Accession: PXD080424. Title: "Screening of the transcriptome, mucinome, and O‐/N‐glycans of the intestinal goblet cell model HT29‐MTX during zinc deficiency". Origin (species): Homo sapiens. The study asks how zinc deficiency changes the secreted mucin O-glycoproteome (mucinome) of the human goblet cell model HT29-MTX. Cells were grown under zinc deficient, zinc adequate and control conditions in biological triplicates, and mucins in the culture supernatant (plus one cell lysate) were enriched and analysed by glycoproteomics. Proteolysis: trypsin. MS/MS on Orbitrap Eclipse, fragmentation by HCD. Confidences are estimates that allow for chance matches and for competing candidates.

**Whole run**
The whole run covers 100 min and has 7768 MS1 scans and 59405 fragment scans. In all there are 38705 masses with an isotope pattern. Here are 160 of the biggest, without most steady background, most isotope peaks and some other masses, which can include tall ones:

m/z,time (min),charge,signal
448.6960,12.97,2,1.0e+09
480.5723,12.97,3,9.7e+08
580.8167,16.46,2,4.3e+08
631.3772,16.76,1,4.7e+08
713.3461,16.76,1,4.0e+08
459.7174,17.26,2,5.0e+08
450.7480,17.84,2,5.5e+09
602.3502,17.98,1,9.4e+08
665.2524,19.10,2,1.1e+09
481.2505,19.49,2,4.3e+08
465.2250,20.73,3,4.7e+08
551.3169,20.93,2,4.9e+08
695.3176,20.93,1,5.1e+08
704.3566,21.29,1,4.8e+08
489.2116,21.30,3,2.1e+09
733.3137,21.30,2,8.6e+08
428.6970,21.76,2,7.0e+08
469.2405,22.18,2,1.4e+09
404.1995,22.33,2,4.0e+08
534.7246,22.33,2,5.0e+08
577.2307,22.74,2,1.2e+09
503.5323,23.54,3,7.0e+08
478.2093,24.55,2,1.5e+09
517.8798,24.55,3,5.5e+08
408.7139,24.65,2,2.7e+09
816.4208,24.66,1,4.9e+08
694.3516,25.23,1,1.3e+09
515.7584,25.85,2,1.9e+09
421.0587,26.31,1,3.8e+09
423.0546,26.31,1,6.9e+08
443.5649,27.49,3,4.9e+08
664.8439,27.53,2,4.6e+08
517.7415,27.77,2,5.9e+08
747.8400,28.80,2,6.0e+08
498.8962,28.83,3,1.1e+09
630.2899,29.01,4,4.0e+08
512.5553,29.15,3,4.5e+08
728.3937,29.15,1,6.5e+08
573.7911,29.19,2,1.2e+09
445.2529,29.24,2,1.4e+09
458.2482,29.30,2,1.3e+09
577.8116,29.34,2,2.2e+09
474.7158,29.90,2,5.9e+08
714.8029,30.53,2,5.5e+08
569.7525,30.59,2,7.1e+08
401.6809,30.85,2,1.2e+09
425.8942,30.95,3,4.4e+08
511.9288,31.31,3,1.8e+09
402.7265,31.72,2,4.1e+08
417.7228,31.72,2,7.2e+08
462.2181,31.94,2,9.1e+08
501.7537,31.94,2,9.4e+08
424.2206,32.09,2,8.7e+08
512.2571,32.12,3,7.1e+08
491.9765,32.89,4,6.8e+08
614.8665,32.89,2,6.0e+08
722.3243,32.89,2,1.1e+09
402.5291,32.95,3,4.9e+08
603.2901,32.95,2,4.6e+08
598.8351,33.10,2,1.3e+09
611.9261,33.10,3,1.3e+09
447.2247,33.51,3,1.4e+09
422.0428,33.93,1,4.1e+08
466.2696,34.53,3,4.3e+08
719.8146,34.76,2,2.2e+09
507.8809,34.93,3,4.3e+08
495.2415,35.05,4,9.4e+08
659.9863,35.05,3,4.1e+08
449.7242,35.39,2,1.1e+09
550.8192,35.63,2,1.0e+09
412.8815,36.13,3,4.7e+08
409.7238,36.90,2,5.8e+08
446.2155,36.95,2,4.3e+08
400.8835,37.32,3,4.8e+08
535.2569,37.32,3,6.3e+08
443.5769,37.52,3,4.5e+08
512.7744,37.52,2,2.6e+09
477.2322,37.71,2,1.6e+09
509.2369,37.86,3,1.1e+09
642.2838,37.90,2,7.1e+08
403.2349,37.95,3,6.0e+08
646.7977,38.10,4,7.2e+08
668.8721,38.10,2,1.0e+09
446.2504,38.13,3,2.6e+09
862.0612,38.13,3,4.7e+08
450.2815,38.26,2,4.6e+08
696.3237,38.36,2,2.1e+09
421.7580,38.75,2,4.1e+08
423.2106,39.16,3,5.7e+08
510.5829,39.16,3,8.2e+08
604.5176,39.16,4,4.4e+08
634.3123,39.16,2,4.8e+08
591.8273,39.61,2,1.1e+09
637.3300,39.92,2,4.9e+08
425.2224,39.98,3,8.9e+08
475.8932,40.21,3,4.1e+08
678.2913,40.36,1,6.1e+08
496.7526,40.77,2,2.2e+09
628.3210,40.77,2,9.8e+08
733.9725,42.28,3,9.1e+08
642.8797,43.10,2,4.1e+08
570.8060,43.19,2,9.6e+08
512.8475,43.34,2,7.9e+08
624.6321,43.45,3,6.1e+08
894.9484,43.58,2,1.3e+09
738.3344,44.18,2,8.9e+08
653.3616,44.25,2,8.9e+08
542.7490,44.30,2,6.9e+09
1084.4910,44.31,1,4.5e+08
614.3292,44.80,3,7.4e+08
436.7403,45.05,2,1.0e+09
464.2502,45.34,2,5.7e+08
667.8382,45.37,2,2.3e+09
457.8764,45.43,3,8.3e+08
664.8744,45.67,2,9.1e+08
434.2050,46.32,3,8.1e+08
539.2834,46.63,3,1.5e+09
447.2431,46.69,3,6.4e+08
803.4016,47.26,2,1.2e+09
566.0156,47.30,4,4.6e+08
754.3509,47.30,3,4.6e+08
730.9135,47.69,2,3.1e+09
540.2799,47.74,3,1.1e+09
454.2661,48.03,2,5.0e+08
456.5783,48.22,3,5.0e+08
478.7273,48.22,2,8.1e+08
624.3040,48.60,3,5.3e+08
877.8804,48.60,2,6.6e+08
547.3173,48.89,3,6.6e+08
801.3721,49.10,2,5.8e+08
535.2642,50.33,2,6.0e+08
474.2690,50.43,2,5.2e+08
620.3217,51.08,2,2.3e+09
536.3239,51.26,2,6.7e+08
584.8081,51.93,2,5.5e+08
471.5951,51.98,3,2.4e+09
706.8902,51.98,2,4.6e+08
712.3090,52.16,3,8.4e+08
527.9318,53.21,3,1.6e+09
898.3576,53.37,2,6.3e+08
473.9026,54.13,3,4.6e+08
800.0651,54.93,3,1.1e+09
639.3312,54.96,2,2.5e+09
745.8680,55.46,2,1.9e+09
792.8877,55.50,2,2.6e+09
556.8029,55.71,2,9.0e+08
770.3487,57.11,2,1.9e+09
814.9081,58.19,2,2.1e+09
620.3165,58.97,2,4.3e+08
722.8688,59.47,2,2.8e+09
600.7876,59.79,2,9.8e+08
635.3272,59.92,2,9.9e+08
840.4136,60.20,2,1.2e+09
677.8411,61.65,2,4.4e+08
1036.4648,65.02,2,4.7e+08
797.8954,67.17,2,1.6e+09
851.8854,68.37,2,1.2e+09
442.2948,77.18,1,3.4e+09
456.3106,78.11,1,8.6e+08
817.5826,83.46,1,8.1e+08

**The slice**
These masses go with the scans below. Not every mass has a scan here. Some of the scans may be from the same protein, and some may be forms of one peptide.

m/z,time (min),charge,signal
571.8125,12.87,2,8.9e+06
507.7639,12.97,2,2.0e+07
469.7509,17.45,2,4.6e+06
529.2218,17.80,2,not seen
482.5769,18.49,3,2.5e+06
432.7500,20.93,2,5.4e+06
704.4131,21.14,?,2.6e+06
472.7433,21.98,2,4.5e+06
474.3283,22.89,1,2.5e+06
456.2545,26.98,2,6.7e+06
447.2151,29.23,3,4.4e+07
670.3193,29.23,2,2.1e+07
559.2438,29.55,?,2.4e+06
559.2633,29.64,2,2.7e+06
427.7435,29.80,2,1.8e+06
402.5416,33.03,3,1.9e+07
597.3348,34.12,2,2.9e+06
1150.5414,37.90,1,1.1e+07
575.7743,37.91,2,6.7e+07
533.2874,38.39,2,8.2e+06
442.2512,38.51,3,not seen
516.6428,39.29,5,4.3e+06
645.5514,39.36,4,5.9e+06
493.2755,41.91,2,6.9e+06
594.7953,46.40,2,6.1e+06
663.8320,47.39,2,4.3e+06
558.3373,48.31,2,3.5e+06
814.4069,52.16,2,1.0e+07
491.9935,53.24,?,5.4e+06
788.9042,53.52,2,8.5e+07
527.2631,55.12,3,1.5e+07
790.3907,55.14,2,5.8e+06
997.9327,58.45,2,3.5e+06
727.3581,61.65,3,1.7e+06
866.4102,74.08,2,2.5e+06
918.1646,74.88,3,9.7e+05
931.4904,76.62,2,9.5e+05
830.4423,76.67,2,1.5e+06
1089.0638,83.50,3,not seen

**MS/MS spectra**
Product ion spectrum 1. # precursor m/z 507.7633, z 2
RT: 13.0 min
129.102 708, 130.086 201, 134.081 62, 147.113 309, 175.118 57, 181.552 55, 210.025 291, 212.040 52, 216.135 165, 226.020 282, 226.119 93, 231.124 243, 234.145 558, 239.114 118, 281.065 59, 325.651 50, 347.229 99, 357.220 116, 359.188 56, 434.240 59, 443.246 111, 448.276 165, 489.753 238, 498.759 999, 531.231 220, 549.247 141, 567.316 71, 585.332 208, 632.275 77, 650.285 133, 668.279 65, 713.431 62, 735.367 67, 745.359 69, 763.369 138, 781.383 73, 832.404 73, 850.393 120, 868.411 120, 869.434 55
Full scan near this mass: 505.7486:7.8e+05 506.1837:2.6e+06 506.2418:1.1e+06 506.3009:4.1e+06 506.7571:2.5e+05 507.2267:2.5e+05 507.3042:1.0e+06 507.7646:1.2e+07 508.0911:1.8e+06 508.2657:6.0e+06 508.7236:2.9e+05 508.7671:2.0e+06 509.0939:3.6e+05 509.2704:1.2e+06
Call: EGDKHTLSK
Confidence in the match: firm
From: Protein S100-A6 (S100A6, P06703)
Peak identities: y1-H2O 129.102 | y1-NH3 130.086 | y1 147.113 | y2-H2O 216.135 | y2 234.145 | internal-HT 239.114 | b6-H2O++ 325.651 | y3 347.229 | y6++ 357.220 | y8-H2O++ 434.240 | y8++ 443.246 | y4 448.276 | p-H2O++ 498.759 | b5-H2O 549.247 | y5 585.332 | b6-H2O 650.285 | y6 713.431 | b7-H2O 763.369 | b7 781.383 | b8 868.411

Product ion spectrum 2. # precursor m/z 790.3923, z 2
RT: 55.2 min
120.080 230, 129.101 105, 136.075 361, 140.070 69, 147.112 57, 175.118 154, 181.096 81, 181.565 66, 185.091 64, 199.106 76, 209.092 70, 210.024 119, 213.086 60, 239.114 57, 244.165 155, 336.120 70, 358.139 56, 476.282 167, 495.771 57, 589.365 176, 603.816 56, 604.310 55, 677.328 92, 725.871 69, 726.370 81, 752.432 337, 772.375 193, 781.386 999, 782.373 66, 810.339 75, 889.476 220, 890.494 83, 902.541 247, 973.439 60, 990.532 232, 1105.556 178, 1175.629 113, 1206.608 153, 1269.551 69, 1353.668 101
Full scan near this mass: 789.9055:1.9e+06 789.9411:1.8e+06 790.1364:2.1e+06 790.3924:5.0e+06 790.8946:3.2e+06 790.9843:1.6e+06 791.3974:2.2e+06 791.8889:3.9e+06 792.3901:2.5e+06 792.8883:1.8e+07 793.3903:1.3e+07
Call: EPFTDTHYLSLTR
Confidence in the match: firm
From: Beta-1,3-galactosyl-O-glycosyl-glycoprotein beta-1,6-N-acetylglucosaminyltransferase 3 (GCNT3, O95395)
Peak identities: F immonium 120.080 | Y immonium 136.075 | y1 175.118 | a2 199.106 | b2-H2O 209.092 | internal-TH 239.114 | y4 476.282 | y8++ 495.771 | y5 589.365 | y10++ 603.816 | y12++ 725.871 | y12++ isotope 726.370 | y6 752.432 | p-H2O++ 781.386 | b7-H2O 810.339 | y7 889.476 | y8 990.532 | y9 1105.556 | y10 1206.608 | y11 1353.668

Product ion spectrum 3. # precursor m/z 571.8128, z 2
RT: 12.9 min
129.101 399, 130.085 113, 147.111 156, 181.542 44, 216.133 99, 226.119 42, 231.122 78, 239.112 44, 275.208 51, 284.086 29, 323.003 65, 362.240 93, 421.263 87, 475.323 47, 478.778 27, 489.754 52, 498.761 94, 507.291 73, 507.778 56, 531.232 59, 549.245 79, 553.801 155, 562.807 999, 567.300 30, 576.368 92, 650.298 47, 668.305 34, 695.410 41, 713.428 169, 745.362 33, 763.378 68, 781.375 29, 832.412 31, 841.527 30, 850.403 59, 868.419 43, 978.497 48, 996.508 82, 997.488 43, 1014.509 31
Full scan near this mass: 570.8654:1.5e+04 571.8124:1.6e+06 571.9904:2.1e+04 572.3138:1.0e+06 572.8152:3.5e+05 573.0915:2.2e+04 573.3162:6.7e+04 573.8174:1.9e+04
Compared with scan 1, this peptide measures about 128.10 Da heavier. The peaks in common include scan 1's b7, b8 and y1. Shifted by that mass: scan 1's y2 to 362.240 (y3 here), y3 to 475.323 (y4 here), y4 to 576.368 (y5 here), y5 to 713.428 (y6 here), y6 to 841.527 (y7 here).
Call: EGDKHTLSKK
Confidence in the match: firm
From: Protein S100-A6 (S100A6, P06703)
Peak identities: y1-H2O 129.101 | y1-NH3 130.085 | y1 147.111 | internal-SK 216.133 | internal-HT 239.112 | y2 275.208 | b3-H2O 284.086 | y3 362.240 | y7++ 421.263 | y4 475.323 | y8++ 478.778 | b9-H2O++ 489.754 | b9++ 498.761 | y9++ 507.291 | b5-H2O 549.245 | p-H2O++ 562.807 | y5 576.368 | b6-H2O 650.298 | b6 668.305 | y6-H2O 695.410 | y6 713.428 | b7-H2O 763.378 | b7 781.375 | y7 841.527 | b8-H2O 850.403 | b8 868.419 | b9-H2O 978.497 | b9 996.508

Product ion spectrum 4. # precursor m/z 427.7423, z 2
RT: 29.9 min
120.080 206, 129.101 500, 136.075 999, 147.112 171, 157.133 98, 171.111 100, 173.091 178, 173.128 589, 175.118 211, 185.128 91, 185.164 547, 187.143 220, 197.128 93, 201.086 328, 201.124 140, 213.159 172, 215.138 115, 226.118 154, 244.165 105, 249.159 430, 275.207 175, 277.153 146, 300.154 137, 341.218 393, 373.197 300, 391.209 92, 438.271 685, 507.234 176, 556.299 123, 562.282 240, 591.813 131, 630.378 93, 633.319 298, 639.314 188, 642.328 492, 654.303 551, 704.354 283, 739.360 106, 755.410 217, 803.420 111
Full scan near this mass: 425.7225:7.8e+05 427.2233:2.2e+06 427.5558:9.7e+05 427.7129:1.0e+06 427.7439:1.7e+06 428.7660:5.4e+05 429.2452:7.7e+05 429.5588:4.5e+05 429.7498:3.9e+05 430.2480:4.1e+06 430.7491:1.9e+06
Call: VLCTPPPK
Confidence in the match: firm
From: Membrane cofactor protein (CD46, P15529)
Peak identities: y1-H2O 129.101 | y1 147.112 | a2 185.164 | b2 213.159 | y2 244.165 | y3 341.218 | y4 438.271 | y6 642.328 | y7 755.410

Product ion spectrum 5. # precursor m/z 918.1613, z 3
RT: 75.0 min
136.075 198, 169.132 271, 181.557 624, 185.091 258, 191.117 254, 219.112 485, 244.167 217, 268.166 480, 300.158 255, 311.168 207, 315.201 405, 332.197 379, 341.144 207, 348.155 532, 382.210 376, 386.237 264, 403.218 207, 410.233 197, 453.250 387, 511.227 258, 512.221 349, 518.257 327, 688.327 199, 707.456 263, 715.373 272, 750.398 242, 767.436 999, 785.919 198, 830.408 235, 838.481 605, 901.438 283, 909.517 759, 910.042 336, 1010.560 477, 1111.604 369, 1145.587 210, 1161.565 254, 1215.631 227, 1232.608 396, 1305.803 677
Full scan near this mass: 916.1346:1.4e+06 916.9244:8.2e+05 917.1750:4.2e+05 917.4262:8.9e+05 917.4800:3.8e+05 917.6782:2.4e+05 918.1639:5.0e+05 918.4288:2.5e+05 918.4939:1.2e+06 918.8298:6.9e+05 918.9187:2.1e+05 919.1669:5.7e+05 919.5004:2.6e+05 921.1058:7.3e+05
Call: AFLADPSAFVAAAPVAAATTAAPAAAAAPAK
Confidence in the match: good
From: Large ribosomal subunit protein uL10 (RPLP0, P05388)
Peak identities: internal-PS 185.091 | a2 191.117 | b2 219.112 | internal-APV 268.166 | internal-AAAP 311.168 | y3 315.201 | b3 332.197 | y4 386.237 | b5 518.257 | y9-NH3 750.398 | y9 767.436 | y10 838.481 | y11 909.517 | y12 1010.560 | y13 1111.604 | b12 1161.565 | b13 1232.608

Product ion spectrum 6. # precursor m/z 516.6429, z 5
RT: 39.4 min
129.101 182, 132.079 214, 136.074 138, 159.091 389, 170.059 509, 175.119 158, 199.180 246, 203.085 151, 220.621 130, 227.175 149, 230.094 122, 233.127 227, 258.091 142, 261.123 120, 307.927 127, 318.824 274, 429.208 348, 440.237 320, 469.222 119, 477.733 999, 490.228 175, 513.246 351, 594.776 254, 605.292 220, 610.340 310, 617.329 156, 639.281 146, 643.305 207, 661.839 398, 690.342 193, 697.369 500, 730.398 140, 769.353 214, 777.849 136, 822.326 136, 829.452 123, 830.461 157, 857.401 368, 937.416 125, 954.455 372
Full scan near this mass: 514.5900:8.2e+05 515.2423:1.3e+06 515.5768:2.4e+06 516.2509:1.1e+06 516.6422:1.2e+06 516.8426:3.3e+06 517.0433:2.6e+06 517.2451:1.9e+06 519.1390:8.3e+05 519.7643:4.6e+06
Call: WQGHEGDIDKGAPYAPC[+57.0215]SGIHQR
Confidence in the match: good
From: Beta-1,3-galactosyl-O-glycosyl-glycoprotein beta-1,6-N-acetylglucosaminyltransferase 3 (GCNT3, O95395)
Peak identities: Y immonium 136.074 | W immonium 159.091 | y1 175.119 | y3++ 220.621 | internal-PC[+57.0215]-CO 230.094 | y6+++ 233.127 | internal-PC[+57.0215] 258.091 | internal-PY 261.123 | y8+++ 318.824 | y7++ 429.208 | y3 440.237 | y8-NH3++ 469.222 | y8++ 477.733 | y9++ 513.246 | y10++ 594.776 | y5 610.340 | b12-NH3++ 639.281 | y11++ 643.305 | y6 697.369 | b14++ 777.849 | y7 857.401 | y8-NH3 937.416 | y8 954.455

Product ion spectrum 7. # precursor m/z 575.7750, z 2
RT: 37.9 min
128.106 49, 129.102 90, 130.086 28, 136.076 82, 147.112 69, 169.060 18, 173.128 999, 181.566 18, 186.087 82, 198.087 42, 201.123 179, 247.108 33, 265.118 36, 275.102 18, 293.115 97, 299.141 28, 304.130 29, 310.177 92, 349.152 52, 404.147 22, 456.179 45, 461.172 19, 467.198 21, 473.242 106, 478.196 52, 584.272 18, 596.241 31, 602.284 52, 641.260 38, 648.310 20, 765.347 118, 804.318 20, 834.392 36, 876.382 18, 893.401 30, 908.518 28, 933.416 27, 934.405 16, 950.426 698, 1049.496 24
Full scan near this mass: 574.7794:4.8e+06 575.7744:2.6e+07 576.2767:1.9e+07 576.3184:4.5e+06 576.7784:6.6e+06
Call: TVGQYEYYK
Confidence in the match: firm
From: Ephrin-B2 (EFNB2, P52799)
Peak identities: y1-H2O 129.102 | y1-NH3 130.086 | Y immonium 136.076 | y1 147.112 | a2 173.128 | internal-GQ 186.087 | b2 201.123 | internal-YE-CO 265.118 | internal-YE-H2O 275.102 | internal-YE 293.115 | y2 310.177 | internal-GQY 349.152 | internal-YEY 456.179 | y3 473.242 | internal-GQYE 478.196 | y4-H2O 584.272 | y4 602.284 | y5 765.347 | y6-NH3 876.382 | y6 893.401 | y7 950.426 | y8 1049.496

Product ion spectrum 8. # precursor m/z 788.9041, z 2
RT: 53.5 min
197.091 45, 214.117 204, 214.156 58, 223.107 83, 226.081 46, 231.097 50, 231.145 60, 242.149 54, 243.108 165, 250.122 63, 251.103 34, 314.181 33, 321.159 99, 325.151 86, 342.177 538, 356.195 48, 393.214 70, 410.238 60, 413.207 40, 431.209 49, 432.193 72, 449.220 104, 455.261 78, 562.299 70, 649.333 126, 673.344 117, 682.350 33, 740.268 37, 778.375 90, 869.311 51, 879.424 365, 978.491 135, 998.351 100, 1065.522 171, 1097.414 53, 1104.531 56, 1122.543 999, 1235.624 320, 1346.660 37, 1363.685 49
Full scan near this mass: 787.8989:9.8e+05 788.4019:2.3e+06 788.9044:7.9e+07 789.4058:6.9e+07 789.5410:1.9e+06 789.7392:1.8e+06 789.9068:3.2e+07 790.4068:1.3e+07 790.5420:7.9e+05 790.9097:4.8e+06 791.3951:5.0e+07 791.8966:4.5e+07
Call: VNQIGSVTESLQACK
Confidence in the match: fair
Close rivals: VNQIGSVTESIQACK, speculative
I/L variants: identical fragment masses.
From: Alpha-enolase (ENO1, P06733) (or a close relative)
Peak identities (top candidate): b2-NH3 197.091 | b2 214.117 | internal-QI-CO 214.156 | internal-TE 231.097 | internal-QI 242.149 | internal-NQ 243.108 | y2 250.122 | a3 314.181 | y3 321.159 | b3-NH3 325.151 | b3 342.177 | internal-NQI 356.195 | y8-H2O++ 431.209 | y4-NH3 432.193 | y4 449.220 | b4 455.261 | y5 562.299 | y6 649.333 | y13-H2O++ 673.344 | y13++ 682.350 | y7 778.375 | y8 879.424 | y9 978.491 | y10 1065.522 | y11-H2O 1104.531 | y11 1122.543 | y12 1235.624 | y13-NH3 1346.660 | y13 1363.685

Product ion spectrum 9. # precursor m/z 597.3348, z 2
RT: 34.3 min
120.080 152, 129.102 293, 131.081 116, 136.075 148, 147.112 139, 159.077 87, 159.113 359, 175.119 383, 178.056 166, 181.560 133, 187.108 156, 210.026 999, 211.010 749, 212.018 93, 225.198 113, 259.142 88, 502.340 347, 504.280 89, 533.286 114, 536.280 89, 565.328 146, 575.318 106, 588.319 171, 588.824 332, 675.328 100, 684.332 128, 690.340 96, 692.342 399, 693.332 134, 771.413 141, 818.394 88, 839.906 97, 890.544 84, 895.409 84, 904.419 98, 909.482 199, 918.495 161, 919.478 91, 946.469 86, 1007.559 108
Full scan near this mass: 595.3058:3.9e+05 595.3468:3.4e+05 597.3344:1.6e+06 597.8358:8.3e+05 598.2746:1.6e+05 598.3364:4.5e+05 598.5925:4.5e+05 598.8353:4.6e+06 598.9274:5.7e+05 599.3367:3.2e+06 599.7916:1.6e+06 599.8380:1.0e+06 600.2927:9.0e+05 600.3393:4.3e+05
Call: KRYEDLLTR
Confidence in the match: firm
From: Growth/differentiation factor 15 (GDF15, Q99988)
Peak identities: Y immonium 136.075 | y1 175.119 | y2-NH3 259.142 | y4 502.340 | y8++ 533.286 | p-H2O++ 588.319 | p-NH3++ 588.824 | b5 692.342 | y7 909.482 | b7 918.495

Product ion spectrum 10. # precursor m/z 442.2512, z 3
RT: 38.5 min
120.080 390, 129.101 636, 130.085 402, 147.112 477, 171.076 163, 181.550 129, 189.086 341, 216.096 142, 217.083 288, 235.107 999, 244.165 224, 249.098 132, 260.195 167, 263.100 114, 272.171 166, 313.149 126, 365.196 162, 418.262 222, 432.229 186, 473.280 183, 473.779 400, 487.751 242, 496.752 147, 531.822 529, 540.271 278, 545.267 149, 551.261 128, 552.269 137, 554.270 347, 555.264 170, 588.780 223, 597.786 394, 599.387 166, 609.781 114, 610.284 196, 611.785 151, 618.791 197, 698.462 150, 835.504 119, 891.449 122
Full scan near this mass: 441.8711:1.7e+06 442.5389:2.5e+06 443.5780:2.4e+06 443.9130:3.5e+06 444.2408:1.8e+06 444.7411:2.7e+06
Call: DFVQHVLKNPK
Confidence in the match: firm
From: Beta-1,3-galactosyl-O-glycosyl-glycoprotein beta-1,6-N-acetylglucosaminyltransferase 3 (GCNT3, O95395)
Peak identities: F immonium 120.080 | y1-H2O 129.101 | y1-NH3 130.085 | y1 147.112 | a2 235.107 | y2 244.165 | b2 263.100 | y7++ 418.262 | y8-NH3++ 473.779 | y9++ 531.822 | y5 599.387 | y6 698.462 | y7 835.504

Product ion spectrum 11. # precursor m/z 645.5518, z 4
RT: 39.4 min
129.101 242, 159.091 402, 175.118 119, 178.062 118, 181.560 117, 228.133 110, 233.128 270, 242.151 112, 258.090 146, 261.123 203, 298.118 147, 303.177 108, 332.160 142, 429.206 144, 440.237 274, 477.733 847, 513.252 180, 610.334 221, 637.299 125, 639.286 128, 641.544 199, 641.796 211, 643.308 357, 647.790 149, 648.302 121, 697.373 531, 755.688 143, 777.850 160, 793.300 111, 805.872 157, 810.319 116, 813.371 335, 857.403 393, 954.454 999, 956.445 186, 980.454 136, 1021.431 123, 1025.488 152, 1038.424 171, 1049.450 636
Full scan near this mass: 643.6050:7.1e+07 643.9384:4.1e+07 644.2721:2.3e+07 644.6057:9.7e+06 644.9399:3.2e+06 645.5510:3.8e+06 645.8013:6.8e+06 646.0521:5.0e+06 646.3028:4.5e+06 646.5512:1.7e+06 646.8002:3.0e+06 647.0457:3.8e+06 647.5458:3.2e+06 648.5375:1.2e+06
Same neutral mass as scan 6, at another charge and at about the same time. Recurring here: scan 6's y6, y6+++, y7, y7++, y8, y8++, y9++ and y11++.
Call: WQGHEGDIDKGAPYAPC[+57.0215]SGIHQR
Confidence in the match: firm
From: Beta-1,3-galactosyl-O-glycosyl-glycoprotein beta-1,6-N-acetylglucosaminyltransferase 3 (GCNT3, O95395)
Peak identities: W immonium 159.091 | y1 175.118 | y6+++ 233.128 | internal-PC[+57.0215] 258.090 | internal-PY 261.123 | b2-NH3 298.118 | y2 303.177 | internal-APY 332.160 | y7++ 429.206 | y3 440.237 | y8++ 477.733 | y9++ 513.252 | y5 610.334 | b12-NH3++ 639.286 | y11++ 643.308 | b12++ 647.790 | y6 697.373 | y21+++ 755.688 | b14++ 777.850 | b7-NH3 793.300 | b7 810.319 | b15++ 813.371 | y7 857.403 | y8 954.454 | y9 1025.488 | b9 1038.424

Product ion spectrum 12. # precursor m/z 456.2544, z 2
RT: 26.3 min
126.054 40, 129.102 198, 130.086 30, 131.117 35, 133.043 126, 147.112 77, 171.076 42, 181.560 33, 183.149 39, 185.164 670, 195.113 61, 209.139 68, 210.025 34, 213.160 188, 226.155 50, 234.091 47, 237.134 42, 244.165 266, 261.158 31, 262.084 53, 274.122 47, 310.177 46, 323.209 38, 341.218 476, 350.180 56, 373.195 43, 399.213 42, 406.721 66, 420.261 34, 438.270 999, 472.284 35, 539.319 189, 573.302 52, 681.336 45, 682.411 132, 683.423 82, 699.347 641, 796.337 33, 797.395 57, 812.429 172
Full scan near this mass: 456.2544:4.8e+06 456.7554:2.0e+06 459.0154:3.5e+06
Relative to scan 4, the neutral mass is about 57.02 Da heavier. The peaks in common include scan 4's b2, y1, y2, y3 and y4. Moved by the same mass: that scan's y6 to 699.347, y7 to 812.429.
Call: VLC[+57.0215]TPPPK
Confidence in the match: firm
From: Membrane cofactor protein (CD46, P15529)
Peak identities: y1-H2O 129.102 | y1-NH3 130.086 | C(cam) immonium 133.043 | y1 147.112 | a2 185.164 | internal-PP 195.113 | b2 213.160 | y2-H2O 226.155 | internal-C[+57.0215]T-CO 234.091 | y2 244.165 | y5-H2O++ 261.158 | internal-C[+57.0215]T 262.084 | internal-LC[+57.0215] 274.122 | y3-H2O 323.209 | y3 341.218 | y6++ 350.180 | y7++ 406.721 | y4-H2O 420.261 | y4 438.270 | y5 539.319 | y6-H2O 681.336 | y6 699.347 | y7 812.429

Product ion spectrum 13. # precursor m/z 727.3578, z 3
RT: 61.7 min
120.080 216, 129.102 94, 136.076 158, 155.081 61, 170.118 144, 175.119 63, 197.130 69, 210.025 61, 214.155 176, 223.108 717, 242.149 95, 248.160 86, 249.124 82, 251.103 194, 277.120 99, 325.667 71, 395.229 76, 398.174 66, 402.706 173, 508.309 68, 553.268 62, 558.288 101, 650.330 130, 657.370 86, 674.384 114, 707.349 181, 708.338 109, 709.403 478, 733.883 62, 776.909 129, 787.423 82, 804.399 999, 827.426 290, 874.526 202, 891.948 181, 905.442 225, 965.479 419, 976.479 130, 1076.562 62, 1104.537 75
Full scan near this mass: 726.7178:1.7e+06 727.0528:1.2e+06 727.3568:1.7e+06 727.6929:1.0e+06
Call: SYFETSSEC[+57.0215]SKPGVIFLTK
Confidence in the match: good
From: C-C motif chemokine 15 (CCL15, Q16663)
Peak identities: F immonium 120.080 | y1-H2O 129.102 | Y immonium 136.076 | a2 223.108 | y2 248.160 | b2 251.103 | b3 398.174 | y4 508.309 | y14++ 776.909 | y15++ 827.426 | y8 874.526 | y16++ 891.948 | y17++ 965.479

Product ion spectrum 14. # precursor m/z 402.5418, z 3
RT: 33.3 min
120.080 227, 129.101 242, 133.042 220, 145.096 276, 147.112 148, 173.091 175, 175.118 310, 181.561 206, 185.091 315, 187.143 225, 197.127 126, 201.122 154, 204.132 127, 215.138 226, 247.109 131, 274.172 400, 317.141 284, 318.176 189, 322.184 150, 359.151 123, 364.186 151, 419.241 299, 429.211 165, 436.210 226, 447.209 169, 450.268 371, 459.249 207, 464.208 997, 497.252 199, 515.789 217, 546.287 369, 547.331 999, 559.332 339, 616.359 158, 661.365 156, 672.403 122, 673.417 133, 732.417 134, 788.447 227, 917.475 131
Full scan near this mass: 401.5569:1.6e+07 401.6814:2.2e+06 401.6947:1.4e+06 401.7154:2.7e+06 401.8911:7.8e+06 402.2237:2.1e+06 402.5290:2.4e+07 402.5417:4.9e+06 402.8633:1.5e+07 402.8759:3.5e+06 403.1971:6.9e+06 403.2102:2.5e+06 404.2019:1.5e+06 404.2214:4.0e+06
Call: C[+57.0215]RFPVVENGK
Confidence in the match: firm
From: Membrane cofactor protein (CD46, P15529)
Peak identities: F immonium 120.080 | y1-H2O 129.101 | a1 133.042 | y1 147.112 | y2 204.132 | b2 317.141 | y3 318.176 | y4-H2O 429.211 | a3 436.210 | b3 464.208 | y5 546.287

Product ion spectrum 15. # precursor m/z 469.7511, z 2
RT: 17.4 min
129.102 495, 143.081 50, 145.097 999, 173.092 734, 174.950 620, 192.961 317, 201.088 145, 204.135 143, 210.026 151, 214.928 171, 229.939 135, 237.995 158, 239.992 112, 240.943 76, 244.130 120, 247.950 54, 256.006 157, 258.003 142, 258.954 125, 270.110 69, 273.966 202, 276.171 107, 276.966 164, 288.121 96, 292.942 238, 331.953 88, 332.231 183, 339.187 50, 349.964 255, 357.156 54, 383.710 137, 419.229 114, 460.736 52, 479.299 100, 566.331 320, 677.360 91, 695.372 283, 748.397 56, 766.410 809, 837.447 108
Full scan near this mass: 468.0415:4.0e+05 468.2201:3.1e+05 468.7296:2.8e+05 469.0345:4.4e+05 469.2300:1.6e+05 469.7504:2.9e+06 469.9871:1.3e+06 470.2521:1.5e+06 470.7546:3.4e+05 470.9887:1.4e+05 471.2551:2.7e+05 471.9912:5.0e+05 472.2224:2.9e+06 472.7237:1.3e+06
Call: TAAESFKGK
Confidence in the match: firm
From: Protein disulfide-isomerase (P4HB, P07237)
Peak identities: y1-H2O 129.102 | internal-AA 143.081 | a2 145.097 | b2 173.092 | internal-AE 201.088 | y2 204.135 | b3 244.130 | internal-AES-H2O 270.110 | internal-FK 276.171 | internal-AES 288.121 | y3 332.231 | y6-H2O++ 339.187 | y7++ 383.710 | y8++ 419.229 | y4 479.299 | y5 566.331 | y6-H2O 677.360 | y6 695.372 | y7-H2O 748.397 | y7 766.410 | y8 837.447

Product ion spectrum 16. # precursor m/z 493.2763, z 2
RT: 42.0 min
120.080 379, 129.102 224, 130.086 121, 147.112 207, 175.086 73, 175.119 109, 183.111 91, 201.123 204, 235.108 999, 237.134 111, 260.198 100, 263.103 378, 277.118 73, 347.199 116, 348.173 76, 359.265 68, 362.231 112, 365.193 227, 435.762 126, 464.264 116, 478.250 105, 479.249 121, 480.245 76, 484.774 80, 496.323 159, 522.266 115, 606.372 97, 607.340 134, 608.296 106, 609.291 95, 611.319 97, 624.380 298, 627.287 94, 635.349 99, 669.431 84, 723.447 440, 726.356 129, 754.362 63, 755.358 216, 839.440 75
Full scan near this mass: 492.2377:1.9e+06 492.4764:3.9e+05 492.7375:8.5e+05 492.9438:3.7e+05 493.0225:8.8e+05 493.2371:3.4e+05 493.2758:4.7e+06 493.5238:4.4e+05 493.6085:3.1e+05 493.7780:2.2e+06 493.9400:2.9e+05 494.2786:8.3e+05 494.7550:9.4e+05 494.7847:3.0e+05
Compared with scan 10, this peptide measures about 339.19 Da lighter. The peaks in common include scan 10's b2 and y1. Shifted by that mass, divided by the ion's charge: that scan's y5 to 260.198 (y2 here), y6 to 359.265 (y3 here), y9++ to 362.231 (y6++ here).
Call: DFVQHVLK
Confidence in the match: firm
From: Beta-1,3-galactosyl-O-glycosyl-glycoprotein beta-1,6-N-acetylglucosaminyltransferase 3 (GCNT3, O95395)
Peak identities: F immonium 120.080 | y1-H2O 129.102 | y1-NH3 130.086 | y1 147.112 | a2 235.108 | internal-HV 237.134 | y2 260.198 | b2 263.103 | y3 359.265 | y6++ 362.231 | internal-VQH 365.193 | y7++ 435.762 | internal-VQHV 464.264 | y4 496.323 | y5 624.380 | b5 627.287 | y6 723.447 | b6 726.356 | b7 839.440

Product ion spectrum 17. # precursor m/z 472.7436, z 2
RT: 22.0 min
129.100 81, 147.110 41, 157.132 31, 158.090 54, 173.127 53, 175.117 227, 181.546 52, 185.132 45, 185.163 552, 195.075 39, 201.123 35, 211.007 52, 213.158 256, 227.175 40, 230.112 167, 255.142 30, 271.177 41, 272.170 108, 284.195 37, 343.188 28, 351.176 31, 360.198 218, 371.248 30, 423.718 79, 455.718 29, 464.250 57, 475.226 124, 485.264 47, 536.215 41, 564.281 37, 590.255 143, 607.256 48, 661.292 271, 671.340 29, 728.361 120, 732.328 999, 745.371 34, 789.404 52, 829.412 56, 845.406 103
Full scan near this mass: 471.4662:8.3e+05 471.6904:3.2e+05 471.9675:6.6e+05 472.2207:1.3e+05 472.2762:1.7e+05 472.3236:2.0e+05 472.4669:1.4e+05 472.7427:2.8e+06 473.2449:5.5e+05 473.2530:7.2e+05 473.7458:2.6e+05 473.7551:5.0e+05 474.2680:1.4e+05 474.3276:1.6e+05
Call: VLAADDQGR
Confidence in the match: firm
From: Sonic hedgehog protein (SHH, Q15465)
Peak identities: y1-NH3 158.090 | y1 175.117 | a2 185.163 | b2 213.158 | b3 284.195 | y3 360.198 | y4 475.226 | y5 590.255 | y6 661.292 | y7 732.328 | y8 845.406

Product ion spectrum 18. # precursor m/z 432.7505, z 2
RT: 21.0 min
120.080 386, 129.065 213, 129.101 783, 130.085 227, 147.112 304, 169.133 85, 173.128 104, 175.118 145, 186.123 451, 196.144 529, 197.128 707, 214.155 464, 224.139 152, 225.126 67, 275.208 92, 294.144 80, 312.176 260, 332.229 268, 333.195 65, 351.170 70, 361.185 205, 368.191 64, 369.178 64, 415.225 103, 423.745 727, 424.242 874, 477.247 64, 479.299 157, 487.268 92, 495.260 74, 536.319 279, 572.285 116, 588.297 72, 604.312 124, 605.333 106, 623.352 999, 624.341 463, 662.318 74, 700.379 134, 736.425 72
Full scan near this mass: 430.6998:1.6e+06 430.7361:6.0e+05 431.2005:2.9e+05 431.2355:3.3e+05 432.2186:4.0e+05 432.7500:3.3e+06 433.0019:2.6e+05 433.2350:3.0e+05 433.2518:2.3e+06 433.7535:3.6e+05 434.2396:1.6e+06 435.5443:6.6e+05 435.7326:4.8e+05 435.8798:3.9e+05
Call: QISGFGKK
Confidence in the match: firm
From: Membrane cofactor protein (CD46, P15529)
Peak identities: F immonium 120.080 | y1-H2O 129.101 | y1-NH3 130.085 | y1 147.112 | internal-GK 186.123 | a2 214.155 | b2-H2O 224.139 | b2-NH3 225.126 | y2 275.208 | y6++ 312.176 | y3 332.229 | internal-FGK 333.195 | b4-H2O 368.191 | b4-NH3 369.178 | p-H2O++ 423.745 | p-NH3++ 424.242 | y4 479.299 | y5 536.319 | b6-H2O 572.285 | y6-H2O 605.333 | y6 623.352 | b7-H2O 700.379 | y7 736.425

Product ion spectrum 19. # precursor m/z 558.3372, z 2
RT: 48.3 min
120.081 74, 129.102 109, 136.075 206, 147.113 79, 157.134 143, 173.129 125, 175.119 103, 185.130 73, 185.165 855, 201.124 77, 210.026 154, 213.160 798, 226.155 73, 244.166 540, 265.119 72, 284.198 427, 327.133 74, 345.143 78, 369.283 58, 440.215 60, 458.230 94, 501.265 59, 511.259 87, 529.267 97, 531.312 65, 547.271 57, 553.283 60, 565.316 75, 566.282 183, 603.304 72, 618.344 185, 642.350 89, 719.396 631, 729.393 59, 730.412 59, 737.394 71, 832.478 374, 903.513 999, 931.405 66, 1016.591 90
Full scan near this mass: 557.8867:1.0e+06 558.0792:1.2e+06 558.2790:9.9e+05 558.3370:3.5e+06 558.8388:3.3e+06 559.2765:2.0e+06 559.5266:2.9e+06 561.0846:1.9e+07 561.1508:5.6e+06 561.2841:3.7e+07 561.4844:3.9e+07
Call: VLAITSSSIPK
Confidence in the match: firm
From: CMP-N-acetylneuraminate-beta-galactosamide-alpha-2,3-sialyltransferase 4 (ST3GAL4, Q11206)
Peak identities: y1-H2O 129.102 | y1 147.113 | internal-LA-CO 157.134 | internal-SI-CO 173.129 | internal-LA 185.130 | a2 185.165 | internal-SI 201.124 | b2 213.160 | y2-H2O 226.155 | y2 244.166 | b3 284.198 | y5 531.312 | y6 618.344 | y7 719.396 | y8 832.478 | y9 903.513 | y10 1016.591

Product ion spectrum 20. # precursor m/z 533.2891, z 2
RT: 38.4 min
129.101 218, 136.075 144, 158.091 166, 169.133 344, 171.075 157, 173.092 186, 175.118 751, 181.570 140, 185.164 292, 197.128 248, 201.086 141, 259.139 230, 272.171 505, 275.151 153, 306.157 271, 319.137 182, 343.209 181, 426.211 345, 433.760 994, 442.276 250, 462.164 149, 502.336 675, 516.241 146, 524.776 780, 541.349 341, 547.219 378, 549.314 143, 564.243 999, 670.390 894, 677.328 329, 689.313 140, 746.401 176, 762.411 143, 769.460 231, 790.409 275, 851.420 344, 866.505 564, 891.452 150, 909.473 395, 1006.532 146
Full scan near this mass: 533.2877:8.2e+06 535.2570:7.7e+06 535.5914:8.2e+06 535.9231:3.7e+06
Relative to scan 9, the neutral mass is about 128.09 Da lighter. The peaks in common include that scan's y1, y4 and y7. Shifted by that mass: that scan's b5 to 564.243 (b4 here), b7 to 790.409 (b6 here).
Call: RYEDLLTR
Confidence in the match: firm
From: Growth/differentiation factor 15 (GDF15, Q99988)
Peak identities: Y immonium 136.075 | y1-NH3 158.091 | y1 175.118 | y2-NH3 259.139 | y4 502.336 | p-NH3++ 524.776 | b4-NH3 547.219 | b4 564.243 | b5 677.328 | y6 746.401 | a6 762.411 | b6 790.409 | b7 891.452 | y7 909.473

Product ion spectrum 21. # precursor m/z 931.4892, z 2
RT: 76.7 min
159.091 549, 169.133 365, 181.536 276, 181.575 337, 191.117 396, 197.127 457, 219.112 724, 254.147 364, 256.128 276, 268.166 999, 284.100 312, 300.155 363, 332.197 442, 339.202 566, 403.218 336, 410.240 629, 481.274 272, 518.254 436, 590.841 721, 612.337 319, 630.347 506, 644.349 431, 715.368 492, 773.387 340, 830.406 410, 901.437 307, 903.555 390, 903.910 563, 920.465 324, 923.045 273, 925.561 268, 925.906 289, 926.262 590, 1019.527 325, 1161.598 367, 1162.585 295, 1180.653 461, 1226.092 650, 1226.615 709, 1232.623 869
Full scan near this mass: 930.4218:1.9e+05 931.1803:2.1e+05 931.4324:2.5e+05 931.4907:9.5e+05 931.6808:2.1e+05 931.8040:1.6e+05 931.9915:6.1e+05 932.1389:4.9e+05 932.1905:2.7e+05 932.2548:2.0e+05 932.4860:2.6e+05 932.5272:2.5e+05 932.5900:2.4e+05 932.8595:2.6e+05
Relative to scan 5, this peptide measures about 890.50 Da lighter. The peaks in common include scan 5's b2, b3, b5 and b13.
Call: AFLADPSAFVAAAPVAAATT
Confidence in the match: good
From: Large ribosomal subunit protein uL10 (RPLP0, P05388)
Peak identities: a2 191.117 | b2 219.112 | internal-PSA 256.128 | internal-APV 268.166 | internal-LAD 300.155 | b3 332.197 | internal-AAPV 339.202 | internal-PVAAA 410.240 | b5 518.254 | y7-H2O 612.337 | y7 630.347 | b8 773.387 | b9 920.465 | b10 1019.527 | b12 1161.598 | b13 1232.623

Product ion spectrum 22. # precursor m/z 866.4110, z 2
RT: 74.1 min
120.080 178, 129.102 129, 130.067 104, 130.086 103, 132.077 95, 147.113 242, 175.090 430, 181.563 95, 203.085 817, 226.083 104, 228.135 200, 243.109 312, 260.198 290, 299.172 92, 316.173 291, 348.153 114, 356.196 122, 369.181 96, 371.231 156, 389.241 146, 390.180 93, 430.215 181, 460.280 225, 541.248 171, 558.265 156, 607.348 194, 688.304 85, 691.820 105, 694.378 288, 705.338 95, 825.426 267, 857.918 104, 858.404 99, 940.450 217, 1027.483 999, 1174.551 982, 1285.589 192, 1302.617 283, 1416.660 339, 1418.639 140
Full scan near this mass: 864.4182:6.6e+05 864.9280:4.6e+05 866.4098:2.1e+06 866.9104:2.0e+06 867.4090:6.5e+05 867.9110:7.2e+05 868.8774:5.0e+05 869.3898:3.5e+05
Call: MALNQFSDMSFAEIK
Confidence in the match: firm
From: Pro-cathepsin H (CTSH, P09668)
Peak identities: F immonium 120.080 | y1-H2O 129.102 | y1-NH3 130.086 | y1 147.113 | a2 175.090 | b2 203.085 | internal-LN 228.135 | internal-NQ 243.109 | y2 260.198 | internal-ALN 299.172 | b3 316.173 | internal-LNQ 356.196 | y3-H2O 371.231 | y3 389.241 | internal-NQF 390.180 | b4 430.215 | y4 460.280 | b5-NH3 541.248 | b5 558.265 | y5 607.348 | b6-NH3 688.304 | y6 694.378 | b6 705.338 | y7 825.426 | y8 940.450 | y9 1027.483 | y10 1174.551 | y11-NH3 1285.589 | y11 1302.617 | y12 1416.660

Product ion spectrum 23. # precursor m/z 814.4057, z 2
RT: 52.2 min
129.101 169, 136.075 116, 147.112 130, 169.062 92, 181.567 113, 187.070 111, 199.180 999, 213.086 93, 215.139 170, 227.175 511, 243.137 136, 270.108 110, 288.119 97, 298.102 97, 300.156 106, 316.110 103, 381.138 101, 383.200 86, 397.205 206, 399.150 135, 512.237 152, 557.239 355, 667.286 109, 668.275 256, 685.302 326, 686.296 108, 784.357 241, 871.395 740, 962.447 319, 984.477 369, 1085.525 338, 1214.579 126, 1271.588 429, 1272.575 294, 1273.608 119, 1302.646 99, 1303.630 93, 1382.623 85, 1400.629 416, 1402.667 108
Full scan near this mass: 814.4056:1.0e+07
Call: LLEGETLSVQC[+57.0215]SYK selected as M+1
Confidence in the match: firm
From: Trem-like transcript 2 protein (TREML2, Q5T2D2)
Peak identities: y1-H2O 129.101 | Y immonium 136.075 | y1 147.112 | internal-EG-H2O 169.062 | internal-EG 187.070 | a2 199.180 | internal-TL 215.139 | b2 227.175 | internal-GET-H2O 270.108 | internal-GET 288.119 | internal-EGE-H2O 298.102 | internal-LEG 300.156 | internal-EGE 316.110 | y3 397.205 | y4 557.239 | y5-H2O 667.286 | y5-NH3 668.275 | y5 685.302 | y6 784.357 | y7 871.395 | y8 984.477 | y9 1085.525 | y10 1214.579 | y11 1271.588 | y12-H2O 1382.623 | y12 1400.629

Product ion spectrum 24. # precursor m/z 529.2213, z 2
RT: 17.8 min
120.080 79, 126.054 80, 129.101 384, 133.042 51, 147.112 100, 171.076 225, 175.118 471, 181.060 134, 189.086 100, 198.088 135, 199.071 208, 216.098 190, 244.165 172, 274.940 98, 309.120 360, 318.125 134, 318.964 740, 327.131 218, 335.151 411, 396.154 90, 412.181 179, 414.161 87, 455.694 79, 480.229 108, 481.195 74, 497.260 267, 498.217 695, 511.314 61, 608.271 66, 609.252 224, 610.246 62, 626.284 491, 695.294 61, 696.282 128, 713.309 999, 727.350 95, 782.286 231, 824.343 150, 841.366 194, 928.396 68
Call: ESQSQYC[+57.0215]R
Confidence in the match: firm
From: Beta-1,3-galactosyl-O-glycosyl-glycoprotein beta-1,6-N-acetylglucosaminyltransferase 3 (GCNT3, O95395)
Peak identities: C(cam) immonium 133.042 | y1 175.118 | a2 189.086 | internal-SQ-H2O 198.088 | b2-H2O 199.071 | internal-SQ 216.098 | y2-NH3 318.125 | b3-H2O 327.131 | y2 335.151 | y6-H2O++ 412.181 | b4-H2O 414.161 | y7-H2O++ 455.694 | y3-NH3 481.195 | y3 498.217 | y4-NH3 609.252 | y4 626.284 | y5-H2O 695.294 | y5-NH3 696.282 | y5 713.309 | y6-NH3 824.343 | y6 841.366 | y7 928.396

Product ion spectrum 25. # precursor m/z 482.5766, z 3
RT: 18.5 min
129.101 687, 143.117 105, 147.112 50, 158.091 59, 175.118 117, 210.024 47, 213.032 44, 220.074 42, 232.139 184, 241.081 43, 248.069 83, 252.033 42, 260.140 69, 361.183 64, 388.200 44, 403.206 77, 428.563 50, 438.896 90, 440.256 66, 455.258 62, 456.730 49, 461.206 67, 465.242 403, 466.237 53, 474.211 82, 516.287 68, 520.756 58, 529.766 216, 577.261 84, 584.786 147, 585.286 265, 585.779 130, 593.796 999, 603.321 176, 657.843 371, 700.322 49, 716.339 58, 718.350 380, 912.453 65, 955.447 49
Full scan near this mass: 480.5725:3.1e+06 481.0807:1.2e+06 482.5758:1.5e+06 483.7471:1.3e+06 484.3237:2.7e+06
Call: MKQEPVRSEEGR
Confidence in the match: firm
From: Rho-related GTP-binding protein RhoC (RHOC, P08134)
Peak identities: y1-NH3 158.091 | y1 175.118 | y2 232.139 | b2 260.140 | y3 361.183 | b3 388.200 | y11+++ 438.896 | y8-NH3++ 456.730 | y8++ 465.242 | y9-H2O++ 520.756 | y9++ 529.766 | y5 577.261 | y10-H2O++ 584.786 | y10-NH3++ 585.286 | y10++ 593.796 | y11++ 657.843 | y6-NH3 716.339 | y8-NH3 912.453
Likely co-fragmented peptide: SC[+57.0215]DSLNNR (2+, m/z 483.21): b2 248.069 | y3 403.206 | y4 516.287 | y5 603.321 | y6 718.350

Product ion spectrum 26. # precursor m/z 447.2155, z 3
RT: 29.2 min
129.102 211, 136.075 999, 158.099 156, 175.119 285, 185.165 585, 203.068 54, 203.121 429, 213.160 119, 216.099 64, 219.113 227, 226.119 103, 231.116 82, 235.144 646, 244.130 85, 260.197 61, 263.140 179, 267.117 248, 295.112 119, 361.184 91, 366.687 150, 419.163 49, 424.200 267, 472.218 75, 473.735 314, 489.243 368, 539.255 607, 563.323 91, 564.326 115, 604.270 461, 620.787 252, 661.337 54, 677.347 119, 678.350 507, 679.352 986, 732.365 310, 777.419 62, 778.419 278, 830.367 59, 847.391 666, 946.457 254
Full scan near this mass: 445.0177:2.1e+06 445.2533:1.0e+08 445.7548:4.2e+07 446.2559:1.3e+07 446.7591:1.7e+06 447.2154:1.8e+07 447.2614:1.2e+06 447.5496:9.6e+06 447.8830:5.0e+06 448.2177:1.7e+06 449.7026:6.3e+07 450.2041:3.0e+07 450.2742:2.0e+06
Call: VYMVDKDQADR
Confidence in the match: firm
From: Ephrin-B2 (EFNB2, P52799)
Peak identities: Y immonium 136.075 | y1 175.119 | internal-MV-CO 203.121 | internal-MV 231.116 | a2 235.144 | internal-DK 244.130 | b2 263.140 | internal-YM-CO 267.117 | internal-YM 295.112 | y3 361.184 | y6++ 366.687 | y7++ 424.200 | y4-NH3 472.218 | y8++ 473.735 | y4 489.243 | y9++ 539.255 | y5 604.270 | y10++ 620.787 | y6 732.365 | y7-NH3 830.367 | y7 847.391 | y8 946.457

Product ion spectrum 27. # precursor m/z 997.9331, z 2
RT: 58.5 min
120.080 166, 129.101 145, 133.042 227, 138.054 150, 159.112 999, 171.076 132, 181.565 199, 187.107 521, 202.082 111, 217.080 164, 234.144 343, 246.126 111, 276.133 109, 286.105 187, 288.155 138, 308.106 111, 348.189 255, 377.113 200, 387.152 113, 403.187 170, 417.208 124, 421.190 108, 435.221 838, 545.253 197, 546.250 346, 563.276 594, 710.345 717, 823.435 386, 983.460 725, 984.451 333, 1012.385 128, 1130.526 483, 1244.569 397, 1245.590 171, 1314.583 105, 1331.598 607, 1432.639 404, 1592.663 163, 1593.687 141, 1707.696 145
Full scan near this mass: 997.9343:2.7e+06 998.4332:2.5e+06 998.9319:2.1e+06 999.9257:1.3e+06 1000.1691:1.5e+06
Call: SVTDC[+57.0215]TSNFC[+57.0215]LFQSNSK
Confidence in the match: firm
From: Serotransferrin (TF, Q29443, Bos taurus), a common contaminant
Peak identities: F immonium 120.080 | y1-H2O 129.101 | C(cam) immonium 133.042 | a2 159.112 | b2 187.107 | internal-SN 202.082 | internal-TD 217.080 | y2 234.144 | internal-FQ 276.133 | b3 288.155 | internal-FC[+57.0215] 308.106 | y3 348.189 | internal-TDC[+57.0215] 377.113 | b4 403.187 | y4-H2O 417.208 | internal-FC[+57.0215]L 421.190 | y4 435.221 | y5-NH3 546.250 | y5 563.276 | y6 710.345 | y7 823.435 | y8 983.460 | y9 1130.526 | y10 1244.569 | y11-NH3 1314.583 | y11 1331.598 | y12 1432.639 | y13 1592.663 | y14 1707.696

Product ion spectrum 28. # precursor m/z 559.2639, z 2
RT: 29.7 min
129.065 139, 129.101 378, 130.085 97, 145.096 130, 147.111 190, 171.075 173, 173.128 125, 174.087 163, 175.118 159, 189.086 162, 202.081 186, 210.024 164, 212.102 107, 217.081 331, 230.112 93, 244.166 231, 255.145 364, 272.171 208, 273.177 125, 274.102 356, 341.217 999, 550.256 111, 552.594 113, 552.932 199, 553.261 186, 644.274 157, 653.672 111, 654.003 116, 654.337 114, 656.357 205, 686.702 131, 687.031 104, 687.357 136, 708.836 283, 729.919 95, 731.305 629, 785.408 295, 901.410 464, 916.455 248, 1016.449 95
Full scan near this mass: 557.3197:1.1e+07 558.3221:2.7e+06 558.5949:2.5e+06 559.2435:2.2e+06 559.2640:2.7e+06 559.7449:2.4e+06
Call: NSMESEVPPK
Confidence in the match: firm
From: Beta-1,3-galactosyl-O-glycosyl-glycoprotein beta-1,6-N-acetylglucosaminyltransferase 3 (GCNT3, O95395)
Peak identities: y1-H2O 129.101 | y1-NH3 130.085 | y1 147.111 | a2 174.087 | b2 202.081 | y2 244.166 | y3 341.217 | p-H2O++ 550.256 | y6 656.357 | y7 785.408 | y8 916.455

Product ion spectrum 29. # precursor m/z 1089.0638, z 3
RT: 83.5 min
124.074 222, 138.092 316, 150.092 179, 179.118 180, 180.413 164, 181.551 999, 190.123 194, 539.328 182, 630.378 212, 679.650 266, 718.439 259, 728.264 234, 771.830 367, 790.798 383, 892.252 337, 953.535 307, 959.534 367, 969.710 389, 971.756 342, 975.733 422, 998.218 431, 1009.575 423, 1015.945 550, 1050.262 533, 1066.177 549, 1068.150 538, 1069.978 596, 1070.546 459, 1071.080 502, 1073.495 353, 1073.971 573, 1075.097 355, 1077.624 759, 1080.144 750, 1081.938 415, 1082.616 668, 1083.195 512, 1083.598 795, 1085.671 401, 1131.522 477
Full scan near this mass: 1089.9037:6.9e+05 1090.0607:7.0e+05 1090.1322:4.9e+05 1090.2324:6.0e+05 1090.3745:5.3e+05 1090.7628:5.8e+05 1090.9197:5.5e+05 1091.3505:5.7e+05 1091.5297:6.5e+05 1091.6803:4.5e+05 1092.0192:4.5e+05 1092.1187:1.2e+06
Call: no peptide assigned

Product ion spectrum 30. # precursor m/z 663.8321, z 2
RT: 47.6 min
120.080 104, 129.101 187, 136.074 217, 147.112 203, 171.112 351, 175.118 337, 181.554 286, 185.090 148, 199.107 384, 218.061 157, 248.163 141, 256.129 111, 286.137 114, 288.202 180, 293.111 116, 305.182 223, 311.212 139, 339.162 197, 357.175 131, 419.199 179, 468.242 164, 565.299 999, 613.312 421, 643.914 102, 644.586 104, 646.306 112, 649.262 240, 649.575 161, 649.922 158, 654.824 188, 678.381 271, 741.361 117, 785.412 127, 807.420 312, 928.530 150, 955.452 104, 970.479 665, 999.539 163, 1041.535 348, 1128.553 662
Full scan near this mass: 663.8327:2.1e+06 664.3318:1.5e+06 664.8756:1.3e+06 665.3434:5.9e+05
Call: TPSAYELPYGTK
Confidence in the match: firm
From: CMP-N-acetylneuraminate-beta-galactosamide-alpha-2,3-sialyltransferase 4 (ST3GAL4, Q11206)
Peak identities: y1-H2O 129.101 | Y immonium 136.074 | y1 147.112 | a2 171.112 | internal-PS 185.090 | b2 199.107 | y2 248.163 | internal-PSA 256.129 | b3 286.137 | internal-YE 293.111 | y3 305.182 | b4-H2O 339.162 | b4 357.175 | y4 468.242 | y5 565.299 | y11++ 613.312 | p-H2O++ 654.824 | y6 678.381 | y7 807.420 | y8 970.479 | y9 1041.535 | y10 1128.553

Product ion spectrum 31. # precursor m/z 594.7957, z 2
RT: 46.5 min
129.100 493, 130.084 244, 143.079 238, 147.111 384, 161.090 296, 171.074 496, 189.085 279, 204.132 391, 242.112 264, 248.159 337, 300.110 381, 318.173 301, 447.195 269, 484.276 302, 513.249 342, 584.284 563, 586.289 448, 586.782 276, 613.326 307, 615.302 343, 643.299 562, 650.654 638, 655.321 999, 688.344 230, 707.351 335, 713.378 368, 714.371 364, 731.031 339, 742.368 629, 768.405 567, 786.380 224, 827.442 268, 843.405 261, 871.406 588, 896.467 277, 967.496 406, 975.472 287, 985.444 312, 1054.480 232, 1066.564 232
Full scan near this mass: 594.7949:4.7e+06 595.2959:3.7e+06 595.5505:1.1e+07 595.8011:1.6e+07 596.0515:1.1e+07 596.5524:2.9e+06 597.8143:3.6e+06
Relative to scan 14, this peptide measures about 17.03 Da lighter. The peaks in common include scan 14's y1, y2 and y3. Shifted by that mass: scan 14's b2 to 300.110.
Call: C[+39.9949]RFPVVENGK
Confidence in the match: fair
From: Membrane cofactor protein (CD46, P15529), if the peptide is right
Peak identities: y1-H2O 129.100 | y1-NH3 130.084 | y1 147.111 | y2 204.132 | b2 300.110 | y3 318.173 | p-NH3++ 586.289 | a5 615.302 | b5 643.299 | a6 714.371 | b6 742.368 | a7 843.405 | b7 871.406 | b8 985.444

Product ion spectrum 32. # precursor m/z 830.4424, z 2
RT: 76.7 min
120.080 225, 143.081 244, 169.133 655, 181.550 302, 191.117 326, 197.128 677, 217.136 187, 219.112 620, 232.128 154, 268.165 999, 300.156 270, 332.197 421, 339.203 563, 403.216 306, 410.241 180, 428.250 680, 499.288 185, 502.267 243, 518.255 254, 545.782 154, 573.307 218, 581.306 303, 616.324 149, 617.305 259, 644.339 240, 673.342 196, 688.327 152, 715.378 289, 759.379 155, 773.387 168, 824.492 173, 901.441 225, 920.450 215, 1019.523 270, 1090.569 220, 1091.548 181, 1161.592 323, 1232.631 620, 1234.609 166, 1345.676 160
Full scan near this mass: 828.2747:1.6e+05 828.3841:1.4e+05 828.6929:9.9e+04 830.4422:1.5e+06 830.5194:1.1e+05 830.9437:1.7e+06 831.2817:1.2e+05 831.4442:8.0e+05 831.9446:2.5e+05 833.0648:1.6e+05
Relative to scan 21, this peptide measures about 202.09 Da lighter. Shared peaks include that scan's b2, b3, b5, b8, b9, b10, b12 and b13. Shifted by that mass: that scan's y7 to 428.250 (y5 here).
Call: AFLADPSAFVAAAPVAAA
Confidence in the match: firm
From: Large ribosomal subunit protein uL10 (RPLP0, P05388)
Peak identities: F immonium 120.080 | y2-H2O 143.081 | a2 191.117 | b2 219.112 | y3 232.128 | internal-APV 268.165 | internal-LAD 300.156 | b3 332.197 | internal-AAPV 339.203 | y5 428.250 | y6 499.288 | internal-PSAFV 502.267 | b5 518.255 | internal-PSAFVA 573.307 | b8 773.387 | b9 920.450 | b10 1019.523 | b11 1090.569 | b12 1161.592 | b13 1232.631

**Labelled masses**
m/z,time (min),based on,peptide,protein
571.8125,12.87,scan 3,EGDKHTLSKK,S100A6
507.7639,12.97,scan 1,EGDKHTLSK,S100A6
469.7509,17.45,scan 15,TAAESFKGK,P4HB
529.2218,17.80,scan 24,ESQSQYC[+57.0215]R,GCNT3
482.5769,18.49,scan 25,MKQEPVRSEEGR,RHOC
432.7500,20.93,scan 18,QISGFGKK,CD46
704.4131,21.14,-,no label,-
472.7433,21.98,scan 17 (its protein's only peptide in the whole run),VLAADDQGR,SHH (rests on one peptide)
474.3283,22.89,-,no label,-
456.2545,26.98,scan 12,VLC[+57.0215]TPPPK,CD46
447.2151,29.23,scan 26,VYMVDKDQADR,EFNB2
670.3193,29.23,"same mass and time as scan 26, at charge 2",VYMVDKDQADR,EFNB2
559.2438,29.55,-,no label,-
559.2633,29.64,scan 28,NSMESEVPPK,GCNT3
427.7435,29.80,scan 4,VLCTPPPK,CD46
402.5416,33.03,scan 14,C[+57.0215]RFPVVENGK,CD46
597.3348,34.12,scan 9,KRYEDLLTR,GDF15
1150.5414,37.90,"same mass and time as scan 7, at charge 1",TVGQYEYYK,EFNB2
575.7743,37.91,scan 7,TVGQYEYYK,EFNB2
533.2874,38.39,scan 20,RYEDLLTR,GDF15
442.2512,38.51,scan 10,DFVQHVLKNPK,GCNT3
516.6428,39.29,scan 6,WQGHEGDIDKGAPYAPC[+57.0215]SGIHQR,GCNT3
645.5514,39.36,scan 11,WQGHEGDIDKGAPYAPC[+57.0215]SGIHQR,GCNT3
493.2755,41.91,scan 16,DFVQHVLK,GCNT3
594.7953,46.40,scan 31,C[+39.9949]RFPVVENGK (uncertain),"CD46, if the peptide is right"
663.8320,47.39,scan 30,TPSAYELPYGTK,ST3GAL4
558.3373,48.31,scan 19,VLAITSSSIPK,ST3GAL4
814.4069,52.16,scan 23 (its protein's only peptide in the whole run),LLEGETLSVQC[+57.0215]SYK selected as M+1,TREML2 (rests on one peptide)
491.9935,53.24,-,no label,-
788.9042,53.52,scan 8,VNQIGSVTESLQACK (I or L uncertain),ENO1 (or a close relative)
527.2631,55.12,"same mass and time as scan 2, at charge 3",EPFTDTHYLSLTR,GCNT3
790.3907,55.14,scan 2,EPFTDTHYLSLTR,GCNT3
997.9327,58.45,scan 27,SVTDC[+57.0215]TSNFC[+57.0215]LFQSNSK,"TF of Bos taurus, a contaminant"
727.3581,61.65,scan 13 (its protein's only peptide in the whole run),SYFETSSEC[+57.0215]SKPGVIFLTK,CCL15 (rests on one peptide)
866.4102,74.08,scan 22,MALNQFSDMSFAEIK,CTSH
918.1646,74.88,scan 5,AFLADPSAFVAAAPVAAATTAAPAAAAAPAK,RPLP0
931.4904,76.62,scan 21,AFLADPSAFVAAAPVAAATT,RPLP0
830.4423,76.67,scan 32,AFLADPSAFVAAAPVAAA,RPLP0
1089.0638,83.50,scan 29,no label,-

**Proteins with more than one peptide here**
- Scans 1 and 3: 2 peptides of Protein S100-A6 (S100A6, P06703). These scans cover residues 23-32 of its 90 residues.
- Scans 2, 6, 10, 11, 16, 24 and 28: 6 peptides of Beta-1,3-galactosyl-O-glycosyl-glycoprotein beta-1,6-N-acetylglucosaminyltransferase 3 (GCNT3, O95395). These scans cover residues 46-53, 96-108, 250-259, 304-314 and 366-388 of its 438 residues.
- Scans 4, 12, 14 and 18: 3 peptides of Membrane cofactor protein (CD46, P15529). These scans cover residues 160-167 and 228-245 of its 392 residues. Scan 31 may belong here too.
- Scans 5, 21 and 32: 3 peptides of Large ribosomal subunit protein uL10 (RPLP0, P05388). These scans cover residues 267-297 of its 317 residues.
- Scans 7 and 26: 2 peptides of Ephrin-B2 (EFNB2, P52799). These scans cover residues 69-88 of its 333 residues.
- Scans 9 and 20: 2 peptides of Growth/differentiation factor 15 (GDF15, Q99988). These scans cover residues 58-66 of its 308 residues.
- Scans 19 and 30: 2 peptides of CMP-N-acetylneuraminate-beta-galactosamide-alpha-2,3-sialyltransferase 4 (ST3GAL4, Q11206). These scans cover residues 80-91 and 100-110 of its 333 residues.